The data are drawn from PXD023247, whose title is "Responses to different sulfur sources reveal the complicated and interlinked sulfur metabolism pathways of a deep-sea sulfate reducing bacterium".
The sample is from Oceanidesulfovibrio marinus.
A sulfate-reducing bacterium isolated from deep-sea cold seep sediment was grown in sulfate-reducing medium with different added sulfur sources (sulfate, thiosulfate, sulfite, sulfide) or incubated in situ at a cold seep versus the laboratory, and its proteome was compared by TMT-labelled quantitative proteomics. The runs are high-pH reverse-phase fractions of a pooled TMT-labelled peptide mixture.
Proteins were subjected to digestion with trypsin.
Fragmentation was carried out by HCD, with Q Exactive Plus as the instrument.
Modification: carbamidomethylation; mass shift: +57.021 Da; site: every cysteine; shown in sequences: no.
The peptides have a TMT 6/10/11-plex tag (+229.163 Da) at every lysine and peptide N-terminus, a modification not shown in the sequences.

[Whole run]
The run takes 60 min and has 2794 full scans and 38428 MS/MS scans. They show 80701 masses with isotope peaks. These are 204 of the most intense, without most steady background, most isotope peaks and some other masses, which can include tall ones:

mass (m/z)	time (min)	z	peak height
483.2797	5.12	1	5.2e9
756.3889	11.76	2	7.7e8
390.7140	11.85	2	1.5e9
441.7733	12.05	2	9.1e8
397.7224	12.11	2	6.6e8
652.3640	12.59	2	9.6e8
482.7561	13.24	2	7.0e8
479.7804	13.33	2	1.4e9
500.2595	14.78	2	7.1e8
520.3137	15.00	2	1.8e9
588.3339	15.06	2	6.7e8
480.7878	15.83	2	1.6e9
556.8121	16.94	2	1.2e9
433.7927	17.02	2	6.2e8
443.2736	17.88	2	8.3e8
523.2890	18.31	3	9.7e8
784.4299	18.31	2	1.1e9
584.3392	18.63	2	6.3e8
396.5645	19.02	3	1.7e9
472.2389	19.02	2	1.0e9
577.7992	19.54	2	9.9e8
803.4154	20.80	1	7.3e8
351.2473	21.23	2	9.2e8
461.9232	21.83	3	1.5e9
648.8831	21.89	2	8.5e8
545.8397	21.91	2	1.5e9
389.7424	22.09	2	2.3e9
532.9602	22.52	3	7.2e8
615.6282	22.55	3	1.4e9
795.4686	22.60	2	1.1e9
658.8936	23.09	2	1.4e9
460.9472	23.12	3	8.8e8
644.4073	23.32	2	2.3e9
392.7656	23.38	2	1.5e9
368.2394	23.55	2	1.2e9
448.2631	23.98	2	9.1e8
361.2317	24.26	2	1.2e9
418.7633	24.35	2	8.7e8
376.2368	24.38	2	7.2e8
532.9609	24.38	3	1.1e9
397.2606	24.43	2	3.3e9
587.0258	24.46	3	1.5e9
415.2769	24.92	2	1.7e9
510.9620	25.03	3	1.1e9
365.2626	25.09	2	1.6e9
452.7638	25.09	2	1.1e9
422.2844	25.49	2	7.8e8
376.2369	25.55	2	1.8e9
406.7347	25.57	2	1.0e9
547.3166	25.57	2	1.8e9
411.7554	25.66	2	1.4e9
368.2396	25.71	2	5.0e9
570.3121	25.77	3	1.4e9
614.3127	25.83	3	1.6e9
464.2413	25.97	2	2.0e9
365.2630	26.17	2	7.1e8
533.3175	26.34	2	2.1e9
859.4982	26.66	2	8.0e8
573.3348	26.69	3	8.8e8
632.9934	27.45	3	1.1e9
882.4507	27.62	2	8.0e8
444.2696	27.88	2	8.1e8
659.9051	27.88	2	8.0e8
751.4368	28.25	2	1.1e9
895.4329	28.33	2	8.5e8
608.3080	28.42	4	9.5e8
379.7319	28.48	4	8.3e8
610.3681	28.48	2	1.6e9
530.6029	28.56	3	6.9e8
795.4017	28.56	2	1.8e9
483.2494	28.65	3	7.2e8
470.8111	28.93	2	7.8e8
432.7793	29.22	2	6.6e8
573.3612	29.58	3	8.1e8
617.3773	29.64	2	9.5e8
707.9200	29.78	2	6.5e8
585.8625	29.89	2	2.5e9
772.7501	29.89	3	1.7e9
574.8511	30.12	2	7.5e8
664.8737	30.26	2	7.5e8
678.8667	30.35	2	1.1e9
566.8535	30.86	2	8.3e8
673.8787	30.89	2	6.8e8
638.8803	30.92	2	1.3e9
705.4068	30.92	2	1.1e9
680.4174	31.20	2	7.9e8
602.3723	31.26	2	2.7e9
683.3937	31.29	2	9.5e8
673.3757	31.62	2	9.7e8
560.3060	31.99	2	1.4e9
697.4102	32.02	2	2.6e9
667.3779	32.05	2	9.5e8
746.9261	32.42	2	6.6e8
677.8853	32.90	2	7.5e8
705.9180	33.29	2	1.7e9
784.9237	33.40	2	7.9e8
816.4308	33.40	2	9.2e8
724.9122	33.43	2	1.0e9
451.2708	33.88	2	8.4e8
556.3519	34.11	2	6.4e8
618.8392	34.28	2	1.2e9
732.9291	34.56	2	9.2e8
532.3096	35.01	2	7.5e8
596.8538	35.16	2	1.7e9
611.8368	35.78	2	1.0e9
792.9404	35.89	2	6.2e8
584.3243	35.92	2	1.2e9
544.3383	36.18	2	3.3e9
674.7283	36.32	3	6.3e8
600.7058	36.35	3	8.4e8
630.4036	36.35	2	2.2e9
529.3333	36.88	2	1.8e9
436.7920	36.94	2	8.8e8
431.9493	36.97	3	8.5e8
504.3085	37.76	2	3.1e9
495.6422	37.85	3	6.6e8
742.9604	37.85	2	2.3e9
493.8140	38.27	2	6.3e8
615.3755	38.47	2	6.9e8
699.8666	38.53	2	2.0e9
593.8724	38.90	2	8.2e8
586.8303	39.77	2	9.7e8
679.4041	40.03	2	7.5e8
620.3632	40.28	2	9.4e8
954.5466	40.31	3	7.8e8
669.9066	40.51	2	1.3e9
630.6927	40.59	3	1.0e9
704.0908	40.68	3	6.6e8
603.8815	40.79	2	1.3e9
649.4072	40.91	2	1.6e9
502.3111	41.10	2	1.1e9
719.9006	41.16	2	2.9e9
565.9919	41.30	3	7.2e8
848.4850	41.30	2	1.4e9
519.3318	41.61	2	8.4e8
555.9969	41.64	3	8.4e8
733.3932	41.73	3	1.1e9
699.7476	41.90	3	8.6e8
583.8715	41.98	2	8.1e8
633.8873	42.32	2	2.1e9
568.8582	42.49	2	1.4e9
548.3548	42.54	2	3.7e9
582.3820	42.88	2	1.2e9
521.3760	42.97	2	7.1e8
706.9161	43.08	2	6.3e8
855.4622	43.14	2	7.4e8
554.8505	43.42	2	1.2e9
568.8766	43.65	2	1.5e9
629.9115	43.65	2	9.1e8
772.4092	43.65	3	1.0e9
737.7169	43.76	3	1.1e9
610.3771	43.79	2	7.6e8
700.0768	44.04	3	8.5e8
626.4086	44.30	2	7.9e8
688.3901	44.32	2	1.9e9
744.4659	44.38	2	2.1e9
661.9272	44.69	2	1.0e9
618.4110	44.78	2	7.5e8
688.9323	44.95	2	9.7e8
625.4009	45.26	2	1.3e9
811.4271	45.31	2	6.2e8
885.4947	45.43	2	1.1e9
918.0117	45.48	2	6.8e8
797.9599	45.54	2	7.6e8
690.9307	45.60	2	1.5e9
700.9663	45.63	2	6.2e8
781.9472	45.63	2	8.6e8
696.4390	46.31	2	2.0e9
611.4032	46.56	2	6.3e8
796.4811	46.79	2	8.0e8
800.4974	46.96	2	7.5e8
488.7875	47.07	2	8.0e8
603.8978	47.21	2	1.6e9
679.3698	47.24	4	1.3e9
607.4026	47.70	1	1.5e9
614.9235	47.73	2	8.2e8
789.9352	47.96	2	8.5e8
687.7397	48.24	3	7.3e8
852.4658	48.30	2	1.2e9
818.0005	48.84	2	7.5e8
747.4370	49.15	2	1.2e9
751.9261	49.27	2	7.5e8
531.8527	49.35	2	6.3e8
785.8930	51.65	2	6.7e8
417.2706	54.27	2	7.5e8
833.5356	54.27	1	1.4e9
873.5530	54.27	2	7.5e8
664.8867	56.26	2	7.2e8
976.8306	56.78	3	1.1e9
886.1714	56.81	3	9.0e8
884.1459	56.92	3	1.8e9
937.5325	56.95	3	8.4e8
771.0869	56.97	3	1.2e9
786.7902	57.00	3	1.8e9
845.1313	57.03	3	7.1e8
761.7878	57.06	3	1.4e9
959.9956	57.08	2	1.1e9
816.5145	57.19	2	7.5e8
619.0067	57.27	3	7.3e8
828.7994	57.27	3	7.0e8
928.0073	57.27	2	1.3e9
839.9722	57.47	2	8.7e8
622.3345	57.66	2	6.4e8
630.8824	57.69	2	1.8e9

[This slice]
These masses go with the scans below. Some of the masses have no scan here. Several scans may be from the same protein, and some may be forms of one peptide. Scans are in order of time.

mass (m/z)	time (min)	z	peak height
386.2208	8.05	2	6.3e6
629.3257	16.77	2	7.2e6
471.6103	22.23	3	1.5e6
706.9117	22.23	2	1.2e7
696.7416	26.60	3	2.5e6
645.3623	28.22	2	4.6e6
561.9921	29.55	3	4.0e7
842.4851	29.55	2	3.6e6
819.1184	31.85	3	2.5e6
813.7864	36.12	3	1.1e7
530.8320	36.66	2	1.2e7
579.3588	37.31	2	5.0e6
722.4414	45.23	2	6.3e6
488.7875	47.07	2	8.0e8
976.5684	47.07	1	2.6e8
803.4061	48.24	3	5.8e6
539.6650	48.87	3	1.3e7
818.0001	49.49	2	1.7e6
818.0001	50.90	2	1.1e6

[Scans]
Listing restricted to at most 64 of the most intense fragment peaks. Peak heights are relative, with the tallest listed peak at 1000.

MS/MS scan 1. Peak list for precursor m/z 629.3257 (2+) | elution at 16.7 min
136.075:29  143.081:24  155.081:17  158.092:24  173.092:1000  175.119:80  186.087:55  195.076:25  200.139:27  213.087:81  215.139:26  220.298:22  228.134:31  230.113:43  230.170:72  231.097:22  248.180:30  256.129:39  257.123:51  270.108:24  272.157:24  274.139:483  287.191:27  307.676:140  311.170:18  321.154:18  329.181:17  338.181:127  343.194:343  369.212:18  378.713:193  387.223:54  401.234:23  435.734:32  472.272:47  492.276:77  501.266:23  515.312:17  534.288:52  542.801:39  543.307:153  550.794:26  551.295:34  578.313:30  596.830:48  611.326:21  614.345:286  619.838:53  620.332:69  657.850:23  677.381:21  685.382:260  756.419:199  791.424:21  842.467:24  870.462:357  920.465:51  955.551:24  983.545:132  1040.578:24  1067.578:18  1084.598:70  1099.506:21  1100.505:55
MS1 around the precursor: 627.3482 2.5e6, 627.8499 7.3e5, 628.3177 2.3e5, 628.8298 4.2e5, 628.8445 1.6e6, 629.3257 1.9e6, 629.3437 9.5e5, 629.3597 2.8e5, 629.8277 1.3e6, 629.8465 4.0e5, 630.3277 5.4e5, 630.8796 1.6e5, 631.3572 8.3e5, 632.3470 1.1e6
Marked peaks: y(1) at 175.119, y(2) at 338.181, b(1) at 287.191, b(3) at 578.313, b(4) at 677.381, b(5) at 791.424, b(6) at 920.465, y(1)-NH3 at 158.092, y(2)-NH3 at 321.154, imm(Y) at 136.075, tag ion at 230.170
Candidate peptides:
1. GYQVNEYR | probable, 90%

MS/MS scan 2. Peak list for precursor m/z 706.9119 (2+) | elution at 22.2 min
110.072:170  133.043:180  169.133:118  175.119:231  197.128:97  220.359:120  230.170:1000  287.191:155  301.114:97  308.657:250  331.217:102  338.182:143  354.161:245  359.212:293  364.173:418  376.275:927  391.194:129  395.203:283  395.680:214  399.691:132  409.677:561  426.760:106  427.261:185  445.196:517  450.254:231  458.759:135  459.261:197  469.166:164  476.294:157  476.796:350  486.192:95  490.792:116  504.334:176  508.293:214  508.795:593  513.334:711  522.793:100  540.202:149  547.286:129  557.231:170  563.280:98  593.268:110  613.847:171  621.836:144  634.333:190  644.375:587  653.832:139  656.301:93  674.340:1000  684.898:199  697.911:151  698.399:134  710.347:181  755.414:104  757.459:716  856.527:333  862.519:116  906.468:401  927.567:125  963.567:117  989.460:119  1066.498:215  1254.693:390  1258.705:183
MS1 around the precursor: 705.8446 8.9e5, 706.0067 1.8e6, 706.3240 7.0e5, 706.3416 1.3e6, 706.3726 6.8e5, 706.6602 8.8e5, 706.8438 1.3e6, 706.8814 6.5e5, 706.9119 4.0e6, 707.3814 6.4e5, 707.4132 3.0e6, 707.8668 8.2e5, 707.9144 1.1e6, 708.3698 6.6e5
Marked peaks: y(1) at 376.275, y(2) at 504.334, y(6) at 862.519, y(7) at 963.567, b(1) at 287.191, b(2) at 450.254, prec-H2O²⁺ at 697.911, prec-NH3²⁺ at 698.399, tag ion at 230.170
Candidate peptides:
1. GYTGSTLQK | probable, 90%

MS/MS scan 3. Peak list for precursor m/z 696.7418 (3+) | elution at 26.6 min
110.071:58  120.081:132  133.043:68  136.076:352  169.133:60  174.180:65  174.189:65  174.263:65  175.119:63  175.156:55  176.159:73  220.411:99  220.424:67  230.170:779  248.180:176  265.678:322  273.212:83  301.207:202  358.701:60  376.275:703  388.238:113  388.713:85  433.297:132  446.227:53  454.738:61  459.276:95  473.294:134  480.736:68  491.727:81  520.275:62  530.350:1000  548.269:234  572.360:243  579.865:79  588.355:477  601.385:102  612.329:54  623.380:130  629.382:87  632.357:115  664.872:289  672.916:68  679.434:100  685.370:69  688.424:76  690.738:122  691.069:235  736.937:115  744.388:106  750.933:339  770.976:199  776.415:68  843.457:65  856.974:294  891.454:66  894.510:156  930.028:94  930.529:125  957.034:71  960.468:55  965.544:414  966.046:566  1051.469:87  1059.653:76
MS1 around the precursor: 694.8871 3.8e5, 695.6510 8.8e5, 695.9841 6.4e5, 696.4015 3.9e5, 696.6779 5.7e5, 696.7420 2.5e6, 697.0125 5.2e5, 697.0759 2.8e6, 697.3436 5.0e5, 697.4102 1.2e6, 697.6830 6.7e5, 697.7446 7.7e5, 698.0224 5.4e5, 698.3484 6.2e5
Marked peaks: y(1) at 376.275, y(3) at 588.355, y(5) at 1059.653, y(6)²⁺ at 579.865, y(7)²⁺ at 623.380, y(8)²⁺ at 672.916, y(10)²⁺ at 770.976, y(12)²⁺ at 894.510, b(1) at 301.207, b(2) at 388.238, b(3) at 548.269, b(5) at 744.388, b(6) at 843.457, b(10)²⁺ at 750.933, b(12)²⁺ at 856.974, y(2)-H2O at 473.294, a(1) at 273.212, a(3) at 520.275, prec-H2O³⁺ at 690.738, prec-NH3³⁺ at 691.069, imm(C(cam)) at 133.043, tag ion at 230.170
Candidate peptides:
1. ASCPVVSVNKPDK | confident, 99%

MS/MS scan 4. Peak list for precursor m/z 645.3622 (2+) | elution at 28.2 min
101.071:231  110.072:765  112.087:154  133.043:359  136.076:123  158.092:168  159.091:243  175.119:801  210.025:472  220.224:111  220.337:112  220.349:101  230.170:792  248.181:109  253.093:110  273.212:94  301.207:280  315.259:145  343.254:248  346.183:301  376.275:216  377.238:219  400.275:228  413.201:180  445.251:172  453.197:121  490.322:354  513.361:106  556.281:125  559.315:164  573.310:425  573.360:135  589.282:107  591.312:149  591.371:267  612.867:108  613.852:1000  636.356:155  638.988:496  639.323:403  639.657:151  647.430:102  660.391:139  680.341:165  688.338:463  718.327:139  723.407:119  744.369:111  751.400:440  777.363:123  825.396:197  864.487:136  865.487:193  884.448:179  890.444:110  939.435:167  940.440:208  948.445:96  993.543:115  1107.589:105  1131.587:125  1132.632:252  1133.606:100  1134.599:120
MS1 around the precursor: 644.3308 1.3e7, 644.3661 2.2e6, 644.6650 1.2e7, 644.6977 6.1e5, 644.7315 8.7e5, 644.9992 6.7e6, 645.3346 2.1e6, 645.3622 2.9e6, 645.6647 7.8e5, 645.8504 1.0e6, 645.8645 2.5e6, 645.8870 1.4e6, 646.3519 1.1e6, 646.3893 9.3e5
Marked peaks: y(1) at 175.119, y(7) at 777.363, y(8) at 890.444, b(1) at 301.207, b(2) at 400.275, b(3) at 513.361, y(1)-NH3 at 158.092, a(1) at 273.212, prec-H2O²⁺ at 636.356, imm(Q) at 101.071, imm(R-NH3) at 112.087, imm(W) at 159.091, tag ion at 230.170
Candidate peptides:
1. AVLGGQSWSR | probable, 90%
Apparently also in the isolation window: FITCIQNHDQVGNR [z=3] - y(3) at 346.183, y(4) at 445.251, b(2) at 490.322, y(5) at 573.310, b(3) at 591.371, y(6) at 688.338, b(4) at 751.400, y(7) at 825.396, b(5) at 864.487, y(8) at 939.435

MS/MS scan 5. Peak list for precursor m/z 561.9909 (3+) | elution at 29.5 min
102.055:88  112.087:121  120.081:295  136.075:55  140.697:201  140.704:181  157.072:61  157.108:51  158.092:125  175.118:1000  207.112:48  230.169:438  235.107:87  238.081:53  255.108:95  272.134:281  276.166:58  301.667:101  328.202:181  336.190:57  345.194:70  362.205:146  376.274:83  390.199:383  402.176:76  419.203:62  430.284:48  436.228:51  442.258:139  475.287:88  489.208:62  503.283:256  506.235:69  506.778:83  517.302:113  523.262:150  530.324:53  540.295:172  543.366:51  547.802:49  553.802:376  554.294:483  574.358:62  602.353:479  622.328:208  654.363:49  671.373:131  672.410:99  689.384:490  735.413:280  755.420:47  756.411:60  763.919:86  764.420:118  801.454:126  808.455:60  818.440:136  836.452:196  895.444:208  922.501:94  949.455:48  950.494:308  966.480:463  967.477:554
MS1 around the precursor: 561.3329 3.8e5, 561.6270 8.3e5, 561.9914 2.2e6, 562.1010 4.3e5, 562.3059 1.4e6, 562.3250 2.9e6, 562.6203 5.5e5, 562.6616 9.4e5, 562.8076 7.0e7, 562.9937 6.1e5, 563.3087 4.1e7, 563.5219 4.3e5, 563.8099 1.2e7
Marked peaks: y(1) at 175.118, y(5)²⁺ at 328.202, y(7)²⁺ at 442.258, y(8)²⁺ at 506.778, b(2) at 430.284, b(3) at 543.366, b(4) at 672.410, b(5) at 801.454, b(11)²⁺ at 755.420, y(1)-H2O at 157.108, y(1)-NH3 at 158.092, imm(E) at 102.055, imm(R-NH3) at 112.087, tag ion at 230.169
Candidate peptides:
1. VTLEEVENRPLR | confident, 99%
Apparently also in the isolation window: CLVSFNR [z=2] - y(3) at 436.228, b(2) at 503.283, y(4) at 523.262, b(3) at 602.353, y(5) at 622.328, b(4) at 689.384, y(6) at 735.413, b(5) at 836.452, b(6) at 950.494

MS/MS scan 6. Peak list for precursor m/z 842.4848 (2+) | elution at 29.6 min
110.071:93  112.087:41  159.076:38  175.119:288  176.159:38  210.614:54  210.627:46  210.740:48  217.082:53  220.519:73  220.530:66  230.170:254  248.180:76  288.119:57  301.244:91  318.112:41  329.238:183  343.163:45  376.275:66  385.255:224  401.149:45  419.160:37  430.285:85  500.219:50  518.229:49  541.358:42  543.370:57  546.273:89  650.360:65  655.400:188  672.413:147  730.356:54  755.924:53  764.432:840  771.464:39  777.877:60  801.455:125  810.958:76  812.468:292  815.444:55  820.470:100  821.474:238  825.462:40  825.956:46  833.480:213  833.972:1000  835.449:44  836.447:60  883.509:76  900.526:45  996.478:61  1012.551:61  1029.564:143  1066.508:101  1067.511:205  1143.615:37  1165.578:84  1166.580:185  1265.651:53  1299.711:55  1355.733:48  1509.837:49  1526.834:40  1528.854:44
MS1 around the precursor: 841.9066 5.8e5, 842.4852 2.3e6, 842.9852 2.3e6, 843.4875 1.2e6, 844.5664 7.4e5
Same neutral mass as scan 5, at another charge and at about the same time. Shared peaks include that scan's b(2), b(3), b(4), b(5) and y(1).
Marked peaks: y(1) at 175.119, y(3) at 385.255, y(4) at 541.358, y(5) at 655.400, y(7) at 883.509, y(8) at 1012.551, y(11) at 1355.733, b(1) at 329.238, b(2) at 430.285, b(3) at 543.370, b(4) at 672.413, b(5) at 801.455, b(6) at 900.526, b(7) at 1029.564, b(8) at 1143.615, b(9) at 1299.711, b(9)²⁺ at 650.360, b(11) at 1509.837, a(1) at 301.244, prec-H2O²⁺ at 833.480, prec-NH3²⁺ at 833.972, internal VEN at 343.163, imm(R-NH3) at 112.087, tag ion at 230.170
Candidate peptides:
1. VTLEEVENRPLR | confident, 99%

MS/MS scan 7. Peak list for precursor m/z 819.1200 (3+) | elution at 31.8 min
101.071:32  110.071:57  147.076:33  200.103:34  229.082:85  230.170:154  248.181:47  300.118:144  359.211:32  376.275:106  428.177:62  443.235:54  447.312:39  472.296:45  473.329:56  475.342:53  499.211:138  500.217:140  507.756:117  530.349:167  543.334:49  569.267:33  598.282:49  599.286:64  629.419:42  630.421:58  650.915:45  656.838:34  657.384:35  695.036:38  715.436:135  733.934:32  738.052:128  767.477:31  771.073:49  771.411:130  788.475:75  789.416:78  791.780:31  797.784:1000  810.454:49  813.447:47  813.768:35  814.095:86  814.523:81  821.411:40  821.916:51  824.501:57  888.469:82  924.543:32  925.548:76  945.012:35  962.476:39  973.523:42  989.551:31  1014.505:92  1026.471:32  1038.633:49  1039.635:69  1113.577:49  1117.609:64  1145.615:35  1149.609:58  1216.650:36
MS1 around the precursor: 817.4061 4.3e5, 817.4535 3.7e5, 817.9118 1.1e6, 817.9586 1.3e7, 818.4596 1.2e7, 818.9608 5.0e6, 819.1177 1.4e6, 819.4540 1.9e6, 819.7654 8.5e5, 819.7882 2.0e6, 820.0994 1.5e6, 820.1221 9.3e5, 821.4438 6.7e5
Marked peaks: y(1) at 376.275, y(2) at 475.342, y(5) at 814.523, y(7)²⁺ at 650.915, y(8)²⁺ at 715.436, b(7) at 1026.471, b(10)²⁺ at 821.411, y(6)-H2O at 925.548, b(7)-CH4SO at 962.476, prec-CH4SO³⁺ at 797.784, prec-NH3³⁺ at 813.447, imm(Q) at 101.071, tag ion at 230.170, b(10)²⁺+i at 821.916
Candidate peptides:
1. GTM(+15.99)TFQDEKEPIEVK | probable, 90%

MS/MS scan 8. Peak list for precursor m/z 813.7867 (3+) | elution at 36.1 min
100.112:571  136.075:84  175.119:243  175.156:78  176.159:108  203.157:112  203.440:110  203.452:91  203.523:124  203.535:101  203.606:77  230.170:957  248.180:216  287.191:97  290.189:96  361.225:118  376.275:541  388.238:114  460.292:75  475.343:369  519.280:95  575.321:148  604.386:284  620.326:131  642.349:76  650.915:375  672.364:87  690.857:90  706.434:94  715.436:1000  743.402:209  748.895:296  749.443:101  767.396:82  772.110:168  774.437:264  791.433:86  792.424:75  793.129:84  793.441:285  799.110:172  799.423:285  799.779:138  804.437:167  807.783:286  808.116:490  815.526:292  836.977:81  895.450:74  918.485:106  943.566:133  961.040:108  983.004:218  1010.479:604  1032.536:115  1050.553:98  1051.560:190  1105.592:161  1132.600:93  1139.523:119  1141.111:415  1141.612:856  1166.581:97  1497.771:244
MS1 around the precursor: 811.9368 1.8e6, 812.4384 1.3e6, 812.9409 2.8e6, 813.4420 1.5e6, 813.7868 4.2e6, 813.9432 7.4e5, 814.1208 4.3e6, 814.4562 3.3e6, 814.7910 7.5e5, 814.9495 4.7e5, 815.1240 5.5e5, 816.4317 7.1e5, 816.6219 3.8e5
Compared with scan 7, this peptide measures about 16.00 Da lighter. Shared peaks include scan 7's y(1), y(2), y(7)²⁺ and y(8)²⁺. Moved by the same mass: scan 7's b(7) to 1010.479.
Marked peaks: y(1) at 376.275, y(2) at 475.343, y(3) at 604.386, y(6) at 943.566, y(7)²⁺ at 650.915, y(8)²⁺ at 715.436, y(10)²⁺ at 836.977, y(12)²⁺ at 961.040, b(1) at 287.191, b(2) at 388.238, b(3) at 519.280, b(4) at 620.326, b(5) at 767.396, b(6) at 895.450, b(7) at 1010.479, b(8) at 1139.523, b(9)²⁺ at 748.895, b(12)²⁺ at 918.485, b(13)²⁺ at 983.004, b(14)²⁺ at 1032.536, y(8)-H2O²⁺ at 706.434, prec-H2O³⁺ at 807.783, prec-NH3³⁺ at 808.116, tag ion at 230.170
Candidate peptides:
1. GTMTFQDEKEPIEVK | confident, 99%

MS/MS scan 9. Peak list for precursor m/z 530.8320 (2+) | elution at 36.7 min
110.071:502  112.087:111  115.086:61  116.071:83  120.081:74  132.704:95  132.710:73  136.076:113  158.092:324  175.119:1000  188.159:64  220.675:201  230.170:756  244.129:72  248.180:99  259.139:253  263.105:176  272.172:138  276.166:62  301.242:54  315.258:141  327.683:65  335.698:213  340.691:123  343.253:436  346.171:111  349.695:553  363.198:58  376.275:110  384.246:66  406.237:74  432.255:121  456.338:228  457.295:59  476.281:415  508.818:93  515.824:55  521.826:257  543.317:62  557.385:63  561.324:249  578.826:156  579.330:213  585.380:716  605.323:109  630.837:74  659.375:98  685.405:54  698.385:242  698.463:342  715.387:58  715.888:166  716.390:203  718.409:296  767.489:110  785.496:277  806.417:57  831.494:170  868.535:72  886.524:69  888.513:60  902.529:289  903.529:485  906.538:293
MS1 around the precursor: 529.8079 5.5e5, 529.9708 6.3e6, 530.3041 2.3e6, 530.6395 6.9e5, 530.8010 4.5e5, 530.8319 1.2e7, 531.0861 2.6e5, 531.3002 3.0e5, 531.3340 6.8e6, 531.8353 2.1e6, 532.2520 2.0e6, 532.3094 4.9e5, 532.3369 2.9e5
Marked peaks: y(1) at 175.119, y(2) at 276.166, y(3) at 363.198, y(4) at 476.281, y(5) at 605.323, y(6) at 718.409, b(1) at 343.253, b(2) at 456.338, b(3) at 585.380, b(4) at 698.463, b(5) at 785.496, y(1)-NH3 at 158.092, y(2)-NH3 at 259.139, y(3)-NH3 at 346.171, b(5)-H2O at 767.489, b(6)-H2O at 868.535, a(1) at 315.258, a(3) at 557.385, prec-H2O²⁺ at 521.826, imm(R-NH3) at 112.087, tag ion at 230.170
Candidate peptides:
1. LLELSTR | confident, 99%

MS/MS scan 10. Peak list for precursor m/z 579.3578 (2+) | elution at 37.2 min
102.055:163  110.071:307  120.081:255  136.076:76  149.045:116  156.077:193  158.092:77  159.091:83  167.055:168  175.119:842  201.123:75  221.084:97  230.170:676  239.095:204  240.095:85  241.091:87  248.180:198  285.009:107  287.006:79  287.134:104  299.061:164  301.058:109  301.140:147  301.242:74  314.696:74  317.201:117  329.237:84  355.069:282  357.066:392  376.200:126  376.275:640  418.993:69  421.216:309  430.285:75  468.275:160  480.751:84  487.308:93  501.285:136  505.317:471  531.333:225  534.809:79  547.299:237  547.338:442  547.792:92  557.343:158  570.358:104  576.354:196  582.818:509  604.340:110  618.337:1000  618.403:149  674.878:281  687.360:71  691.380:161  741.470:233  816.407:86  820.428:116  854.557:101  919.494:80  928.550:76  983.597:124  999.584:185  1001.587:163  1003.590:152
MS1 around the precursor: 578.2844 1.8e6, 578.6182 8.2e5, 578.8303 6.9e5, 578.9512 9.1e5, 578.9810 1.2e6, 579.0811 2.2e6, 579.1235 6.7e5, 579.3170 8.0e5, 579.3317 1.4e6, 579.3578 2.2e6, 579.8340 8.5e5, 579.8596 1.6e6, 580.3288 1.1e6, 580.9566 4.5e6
Marked peaks: y(1) at 175.119, b(1) at 317.201, b(2) at 430.285, b(3) at 531.333, b(5) at 741.470, b(6) at 854.557, b(7) at 983.597, y(1)-NH3 at 158.092, y(2)-NH3 at 287.134, prec-H2O²⁺ at 570.358, imm(E) at 102.055, tag ion at 230.170
Candidate peptides:
1. SLTPLLER | confident, 99%

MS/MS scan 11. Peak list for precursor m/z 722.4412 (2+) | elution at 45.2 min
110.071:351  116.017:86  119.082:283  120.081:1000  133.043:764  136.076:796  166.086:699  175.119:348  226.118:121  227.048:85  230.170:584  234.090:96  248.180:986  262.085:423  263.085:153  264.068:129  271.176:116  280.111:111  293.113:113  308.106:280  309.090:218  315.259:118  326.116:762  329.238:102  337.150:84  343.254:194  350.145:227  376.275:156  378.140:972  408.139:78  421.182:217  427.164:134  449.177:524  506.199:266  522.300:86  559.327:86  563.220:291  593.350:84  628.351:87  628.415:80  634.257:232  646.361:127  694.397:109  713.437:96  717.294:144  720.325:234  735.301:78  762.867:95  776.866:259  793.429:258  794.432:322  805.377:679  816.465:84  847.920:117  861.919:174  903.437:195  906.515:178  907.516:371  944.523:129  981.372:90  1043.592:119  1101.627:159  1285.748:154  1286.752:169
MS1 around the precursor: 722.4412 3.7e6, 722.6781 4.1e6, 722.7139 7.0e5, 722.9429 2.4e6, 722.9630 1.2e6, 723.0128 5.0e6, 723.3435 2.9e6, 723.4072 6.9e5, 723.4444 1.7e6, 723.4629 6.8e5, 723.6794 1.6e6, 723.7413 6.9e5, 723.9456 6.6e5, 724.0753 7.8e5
Marked peaks: y(1) at 175.119, y(5) at 628.415, y(10) at 1101.627, b(1) at 343.254, b(6) at 816.465, b(7) at 944.523, b(8) at 1043.592, y(2)-NH3 at 271.176, a(1) at 315.259, prec-H2O²⁺ at 713.437, tag ion at 230.170
Candidate peptides:
1. LGSTVEQVILR | probable, 90%

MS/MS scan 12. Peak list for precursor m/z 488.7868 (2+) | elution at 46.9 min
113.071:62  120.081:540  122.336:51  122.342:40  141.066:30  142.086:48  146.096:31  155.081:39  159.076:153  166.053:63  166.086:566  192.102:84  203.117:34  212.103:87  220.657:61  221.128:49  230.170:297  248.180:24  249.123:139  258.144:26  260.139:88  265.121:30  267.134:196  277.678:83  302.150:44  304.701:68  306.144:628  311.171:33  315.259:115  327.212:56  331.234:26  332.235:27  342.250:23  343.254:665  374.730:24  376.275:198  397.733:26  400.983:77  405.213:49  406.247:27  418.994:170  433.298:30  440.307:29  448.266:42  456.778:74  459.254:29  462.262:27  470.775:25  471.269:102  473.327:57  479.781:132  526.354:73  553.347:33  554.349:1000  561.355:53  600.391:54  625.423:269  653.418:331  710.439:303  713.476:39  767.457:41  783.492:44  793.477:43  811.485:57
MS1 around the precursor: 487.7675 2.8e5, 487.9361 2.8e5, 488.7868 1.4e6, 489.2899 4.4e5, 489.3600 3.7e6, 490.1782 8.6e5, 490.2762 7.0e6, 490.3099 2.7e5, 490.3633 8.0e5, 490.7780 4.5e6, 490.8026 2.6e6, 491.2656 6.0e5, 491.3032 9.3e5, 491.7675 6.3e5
Marked peaks: y(1) at 166.086, y(2) at 267.134, b(1) at 343.254, b(2) at 440.307, b(3) at 554.349, b(4) at 653.418, b(5) at 710.439, b(6) at 811.485, y(2)-H2O at 249.123, y(3)-H2O at 306.144, y(4)-H2O at 405.213, b(6)-H2O at 793.477, a(1) at 315.259, a(3) at 526.354, a(4) at 625.423, a(6) at 783.492, prec-H2O²⁺ at 479.781, internal GT-H2O at 141.066, internal GT at 159.076, internal PN at 212.103, internal VGT at 258.144, internal PNV at 311.171, imm(F) at 120.081, tag ion at 230.170
Candidate peptides:
1. LPNVGTF | confident, 99%

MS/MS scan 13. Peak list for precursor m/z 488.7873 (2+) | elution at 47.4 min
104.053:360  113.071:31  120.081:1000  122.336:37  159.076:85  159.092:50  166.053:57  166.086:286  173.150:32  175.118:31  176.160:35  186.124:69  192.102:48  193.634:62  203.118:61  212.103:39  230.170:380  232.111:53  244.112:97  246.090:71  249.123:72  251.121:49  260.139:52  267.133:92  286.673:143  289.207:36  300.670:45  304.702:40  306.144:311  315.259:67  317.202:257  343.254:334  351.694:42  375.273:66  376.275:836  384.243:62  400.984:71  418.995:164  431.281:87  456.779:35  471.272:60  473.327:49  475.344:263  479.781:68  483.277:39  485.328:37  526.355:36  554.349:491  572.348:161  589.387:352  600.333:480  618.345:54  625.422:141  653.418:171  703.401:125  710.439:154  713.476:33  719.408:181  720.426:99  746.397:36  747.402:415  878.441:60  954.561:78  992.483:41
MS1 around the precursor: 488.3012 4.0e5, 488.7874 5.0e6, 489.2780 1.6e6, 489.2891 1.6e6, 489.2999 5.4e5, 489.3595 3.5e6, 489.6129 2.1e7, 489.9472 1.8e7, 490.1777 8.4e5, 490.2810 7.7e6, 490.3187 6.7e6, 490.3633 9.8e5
Same precursor as scan 12. Recurring here: that scan's b(1), b(3), b(4), b(5), y(1) and y(2).
Marked peaks: y(1) at 166.086, y(2) at 267.133, b(1) at 343.254, b(3) at 554.349, b(4) at 653.418, b(5) at 710.439, y(2)-H2O at 249.123, y(3)-H2O at 306.144, a(1) at 315.259, a(3) at 526.355, a(4) at 625.422, prec-H2O²⁺ at 479.781, imm(F) at 120.081, tag ion at 230.170
Candidate peptides:
1. LPNVGTF | probable, 95%

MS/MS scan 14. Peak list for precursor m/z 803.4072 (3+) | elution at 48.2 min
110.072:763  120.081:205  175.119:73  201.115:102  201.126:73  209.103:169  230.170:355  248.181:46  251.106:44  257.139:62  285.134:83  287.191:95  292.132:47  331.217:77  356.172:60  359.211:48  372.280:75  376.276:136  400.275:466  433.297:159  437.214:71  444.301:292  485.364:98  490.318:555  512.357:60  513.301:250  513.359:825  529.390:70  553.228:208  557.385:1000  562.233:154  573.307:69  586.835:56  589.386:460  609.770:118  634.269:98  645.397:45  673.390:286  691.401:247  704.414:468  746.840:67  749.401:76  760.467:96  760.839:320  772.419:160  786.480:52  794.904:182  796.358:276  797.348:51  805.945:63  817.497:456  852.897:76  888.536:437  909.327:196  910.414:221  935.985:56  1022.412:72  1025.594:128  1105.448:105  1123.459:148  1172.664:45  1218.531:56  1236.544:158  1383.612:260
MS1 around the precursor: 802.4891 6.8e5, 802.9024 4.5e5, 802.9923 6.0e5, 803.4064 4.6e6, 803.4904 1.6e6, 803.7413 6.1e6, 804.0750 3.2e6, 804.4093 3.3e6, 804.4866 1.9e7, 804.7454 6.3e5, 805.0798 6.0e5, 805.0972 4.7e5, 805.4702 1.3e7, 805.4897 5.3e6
Marked peaks: y(1) at 376.276, y(2) at 433.297, y(3) at 490.318, y(4) at 589.386, y(5) at 704.414, y(6) at 817.497, y(7) at 888.536, y(8) at 1025.594, y(8)²⁺ at 513.301, y(9) at 1172.664, y(9)²⁺ at 586.835, b(1) at 359.211, b(3) at 634.269, b(5) at 909.327, b(6) at 1022.412, b(7) at 1123.459, b(8) at 1236.544, b(9) at 1383.612, b(10)²⁺ at 760.839, b(11)²⁺ at 796.358, b(12)²⁺ at 852.897, b(13)²⁺ at 910.414, b(7)-H2O at 1105.448, b(8)-H2O at 1218.531, a(1) at 331.217, internal HA at 209.103, internal FH-CO at 257.139, internal FH at 285.134, internal FHA at 356.172, internal HALD at 437.214, imm(H) at 110.072, imm(F) at 120.081, tag ion at 230.170
Candidate peptides:
1. ECDCDLTLFHALDVGGK | confident, 99%

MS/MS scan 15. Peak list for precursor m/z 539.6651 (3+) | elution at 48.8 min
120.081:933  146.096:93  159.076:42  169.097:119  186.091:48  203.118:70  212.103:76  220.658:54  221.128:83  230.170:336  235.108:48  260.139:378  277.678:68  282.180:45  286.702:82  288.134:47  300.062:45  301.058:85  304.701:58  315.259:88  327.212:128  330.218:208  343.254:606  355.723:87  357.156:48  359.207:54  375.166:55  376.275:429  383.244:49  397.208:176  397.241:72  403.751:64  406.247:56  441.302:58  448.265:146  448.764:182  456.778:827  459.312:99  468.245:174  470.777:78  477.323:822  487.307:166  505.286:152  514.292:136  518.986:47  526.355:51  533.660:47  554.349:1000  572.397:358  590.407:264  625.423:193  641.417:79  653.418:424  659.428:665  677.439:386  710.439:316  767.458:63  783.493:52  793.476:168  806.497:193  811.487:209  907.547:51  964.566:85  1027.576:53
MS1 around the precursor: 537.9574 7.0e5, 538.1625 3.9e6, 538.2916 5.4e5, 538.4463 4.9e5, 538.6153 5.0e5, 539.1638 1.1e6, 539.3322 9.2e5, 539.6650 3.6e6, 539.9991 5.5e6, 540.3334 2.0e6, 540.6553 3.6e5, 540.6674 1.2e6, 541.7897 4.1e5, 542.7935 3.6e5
Against scan 13, the neutral mass is about 640.41 Da heavier. The peaks in common include that scan's b(1), b(3), b(4) and b(5). Shifted by that mass: scan 13's y(1) to 806.497 (y(5) here), y(2) to 907.547 (y(6) here).
Marked peaks: y(1) at 376.275, y(2) at 477.323, y(3) at 590.407, y(4) at 659.428, y(4)²⁺ at 330.218, y(5) at 806.497, y(5)²⁺ at 403.751, y(6) at 907.547, y(7) at 964.566, b(1) at 343.254, b(3) at 554.349, b(4) at 653.418, b(5) at 710.439, b(6) at 811.487, b(8) at 1027.576, y(2)-H2O at 459.312, y(3)-H2O at 572.397, y(3)-H2O²⁺ at 286.702, y(4)-H2O at 641.417, b(6)-H2O at 793.476, a(1) at 315.259, a(3) at 526.355, a(4) at 625.423, a(6) at 783.493, prec-H2O³⁺ at 533.660, internal GT at 159.076, internal PN at 212.103, internal GTFS(-18.01) at 375.166, imm(F) at 120.081, tag ion at 230.170
Candidate peptides:
1. LPNVGTFS(-18.01)LTK | probable, 85%

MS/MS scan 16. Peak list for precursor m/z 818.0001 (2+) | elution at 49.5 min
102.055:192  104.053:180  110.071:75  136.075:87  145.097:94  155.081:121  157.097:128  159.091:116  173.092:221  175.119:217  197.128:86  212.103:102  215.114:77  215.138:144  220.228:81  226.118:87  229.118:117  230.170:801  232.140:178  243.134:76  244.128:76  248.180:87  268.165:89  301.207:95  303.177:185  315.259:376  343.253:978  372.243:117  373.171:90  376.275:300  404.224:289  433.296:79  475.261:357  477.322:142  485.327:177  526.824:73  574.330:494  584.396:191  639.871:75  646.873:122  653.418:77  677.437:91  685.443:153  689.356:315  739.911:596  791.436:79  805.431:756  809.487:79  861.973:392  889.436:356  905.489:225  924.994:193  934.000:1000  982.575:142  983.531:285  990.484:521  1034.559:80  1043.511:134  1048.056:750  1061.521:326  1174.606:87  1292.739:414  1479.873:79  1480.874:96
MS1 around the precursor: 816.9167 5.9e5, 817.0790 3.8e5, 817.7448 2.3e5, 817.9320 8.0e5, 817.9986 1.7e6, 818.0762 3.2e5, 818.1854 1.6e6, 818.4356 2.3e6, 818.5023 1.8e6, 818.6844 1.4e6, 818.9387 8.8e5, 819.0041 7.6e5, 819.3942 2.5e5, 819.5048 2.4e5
Against scan 15, this peptide measures about 18.01 Da heavier. The peaks in common include that scan's b(1), b(4), y(1) and y(2). Moved by the same mass: scan 15's y(4) to 677.437, y(7) to 982.575.
Marked peaks: y(1) at 376.275, y(2) at 477.322, y(4) at 677.437, y(7) at 982.575, y(10) at 1292.739, y(10)²⁺ at 646.873, b(1) at 343.253, b(4) at 653.418, a(1) at 315.259, prec-NH3²⁺ at 809.487, tag ion at 230.170
Candidate peptides:
1. LPNVGTFSLTK | confident, 99%

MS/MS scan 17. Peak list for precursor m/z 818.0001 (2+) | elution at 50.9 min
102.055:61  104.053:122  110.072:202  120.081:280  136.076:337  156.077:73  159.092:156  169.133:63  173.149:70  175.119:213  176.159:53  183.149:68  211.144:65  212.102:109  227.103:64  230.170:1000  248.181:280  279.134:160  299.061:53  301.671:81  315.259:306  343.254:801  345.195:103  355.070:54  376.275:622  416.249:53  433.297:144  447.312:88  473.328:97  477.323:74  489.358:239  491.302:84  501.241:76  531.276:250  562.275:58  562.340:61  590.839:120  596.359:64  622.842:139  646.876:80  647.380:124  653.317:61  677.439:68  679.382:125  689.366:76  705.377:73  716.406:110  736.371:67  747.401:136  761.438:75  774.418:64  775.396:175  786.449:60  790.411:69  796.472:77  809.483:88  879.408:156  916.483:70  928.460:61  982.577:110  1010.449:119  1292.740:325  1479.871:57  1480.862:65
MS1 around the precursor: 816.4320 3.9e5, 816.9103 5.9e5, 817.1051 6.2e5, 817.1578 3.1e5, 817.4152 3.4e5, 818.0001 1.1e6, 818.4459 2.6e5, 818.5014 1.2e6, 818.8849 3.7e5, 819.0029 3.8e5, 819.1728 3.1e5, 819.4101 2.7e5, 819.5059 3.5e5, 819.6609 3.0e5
Same precursor as scan 16. Shared peaks include scan 16's b(1), y(1), y(2), y(4), y(7), y(10) and y(10)²⁺.
Marked peaks: y(1) at 376.275, y(2) at 477.323, y(4) at 677.439, y(7) at 982.577, y(10) at 1292.740, y(10)²⁺ at 646.876, b(1) at 343.254, a(1) at 315.259, prec-NH3²⁺ at 809.483, imm(F) at 120.081, tag ion at 230.170, y(10)²⁺+i at 647.380
Candidate peptides:
1. LPNVGTFSLTK | confident, 98%

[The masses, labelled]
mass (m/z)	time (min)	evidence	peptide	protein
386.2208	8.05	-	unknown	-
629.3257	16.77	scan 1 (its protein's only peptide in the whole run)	GYQVNEYR	FlgO domain-containing protein (A0A6P1ZJI6) (rests on one peptide)
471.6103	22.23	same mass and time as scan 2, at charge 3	GYTGSTLQK	Universal stress protein (A0ABX6NCL1)
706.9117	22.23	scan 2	GYTGSTLQK	Universal stress protein (A0ABX6NCL1)
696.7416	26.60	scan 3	ASCPVVSVNKPDK	Universal stress protein (A0ABX6NCL1)
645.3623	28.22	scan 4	AVLGGQSWSR	Dolichyl-diphosphooligosaccharide--protein glycosyltransferase (A0A6P1ZJ06)
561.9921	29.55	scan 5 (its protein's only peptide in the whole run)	VTLEEVENRPLR	cls (rests on one peptide)
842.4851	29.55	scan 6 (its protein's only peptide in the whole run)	VTLEEVENRPLR	cls (rests on one peptide)
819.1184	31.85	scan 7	GTM(+15.99)TFQDEKEPIEVK	Dolichyl-diphosphooligosaccharide--protein glycosyltransferase (A0A6P1ZJ06)
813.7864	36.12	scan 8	GTMTFQDEKEPIEVK	Dolichyl-diphosphooligosaccharide--protein glycosyltransferase (A0A6P1ZJ06)
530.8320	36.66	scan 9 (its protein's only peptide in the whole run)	LLELSTR	histidine kinase (A0A6P1ZI22) (rests on one peptide)
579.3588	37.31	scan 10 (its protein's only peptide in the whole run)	SLTPLLER	LysR family transcriptional regulator (A0A6P1ZPF6) (rests on one peptide)
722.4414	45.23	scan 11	LGSTVEQVILR	Universal stress protein (A0ABX6NCL1)
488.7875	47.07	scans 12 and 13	LPNVGTF	HU family DNA-binding protein (A0A6P1ZEN4)
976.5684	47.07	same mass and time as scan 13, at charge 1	LPNVGTF	HU family DNA-binding protein (A0A6P1ZEN4)
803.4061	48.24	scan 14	ECDCDLTLFHALDVGGK	Universal stress protein (A0ABX6NCL1)
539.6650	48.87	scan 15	LPNVGTFS(-18.01)LTK	HU family DNA-binding protein (A0A6P1ZEN4)
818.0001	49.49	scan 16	LPNVGTFSLTK	HU family DNA-binding protein (A0A6P1ZEN4)
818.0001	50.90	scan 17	LPNVGTFSLTK	HU family DNA-binding protein (A0A6P1ZEN4)

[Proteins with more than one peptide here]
- Scans 2, 3, 11 and 14: 4 peptides of Universal stress protein (E8L03_05005, A0ABX6NCL1). These scans cover residues 130-138, 187-203 and 276-299 of its 301 residues.
- Scans 4, 7 and 8: 2 peptides of Dolichyl-diphosphooligosaccharide--protein glycosyltransferase (DQK91_08235, A0A6P1ZJ06). These scans cover residues 448-457 and 647-661 of its 786 residues.
- Scans 12, 13, 15, 16 and 17: 2 peptides of HU family DNA-binding protein (DQK91_13840, A0A6P1ZEN4). These scans cover residues 48-58 of its 95 residues.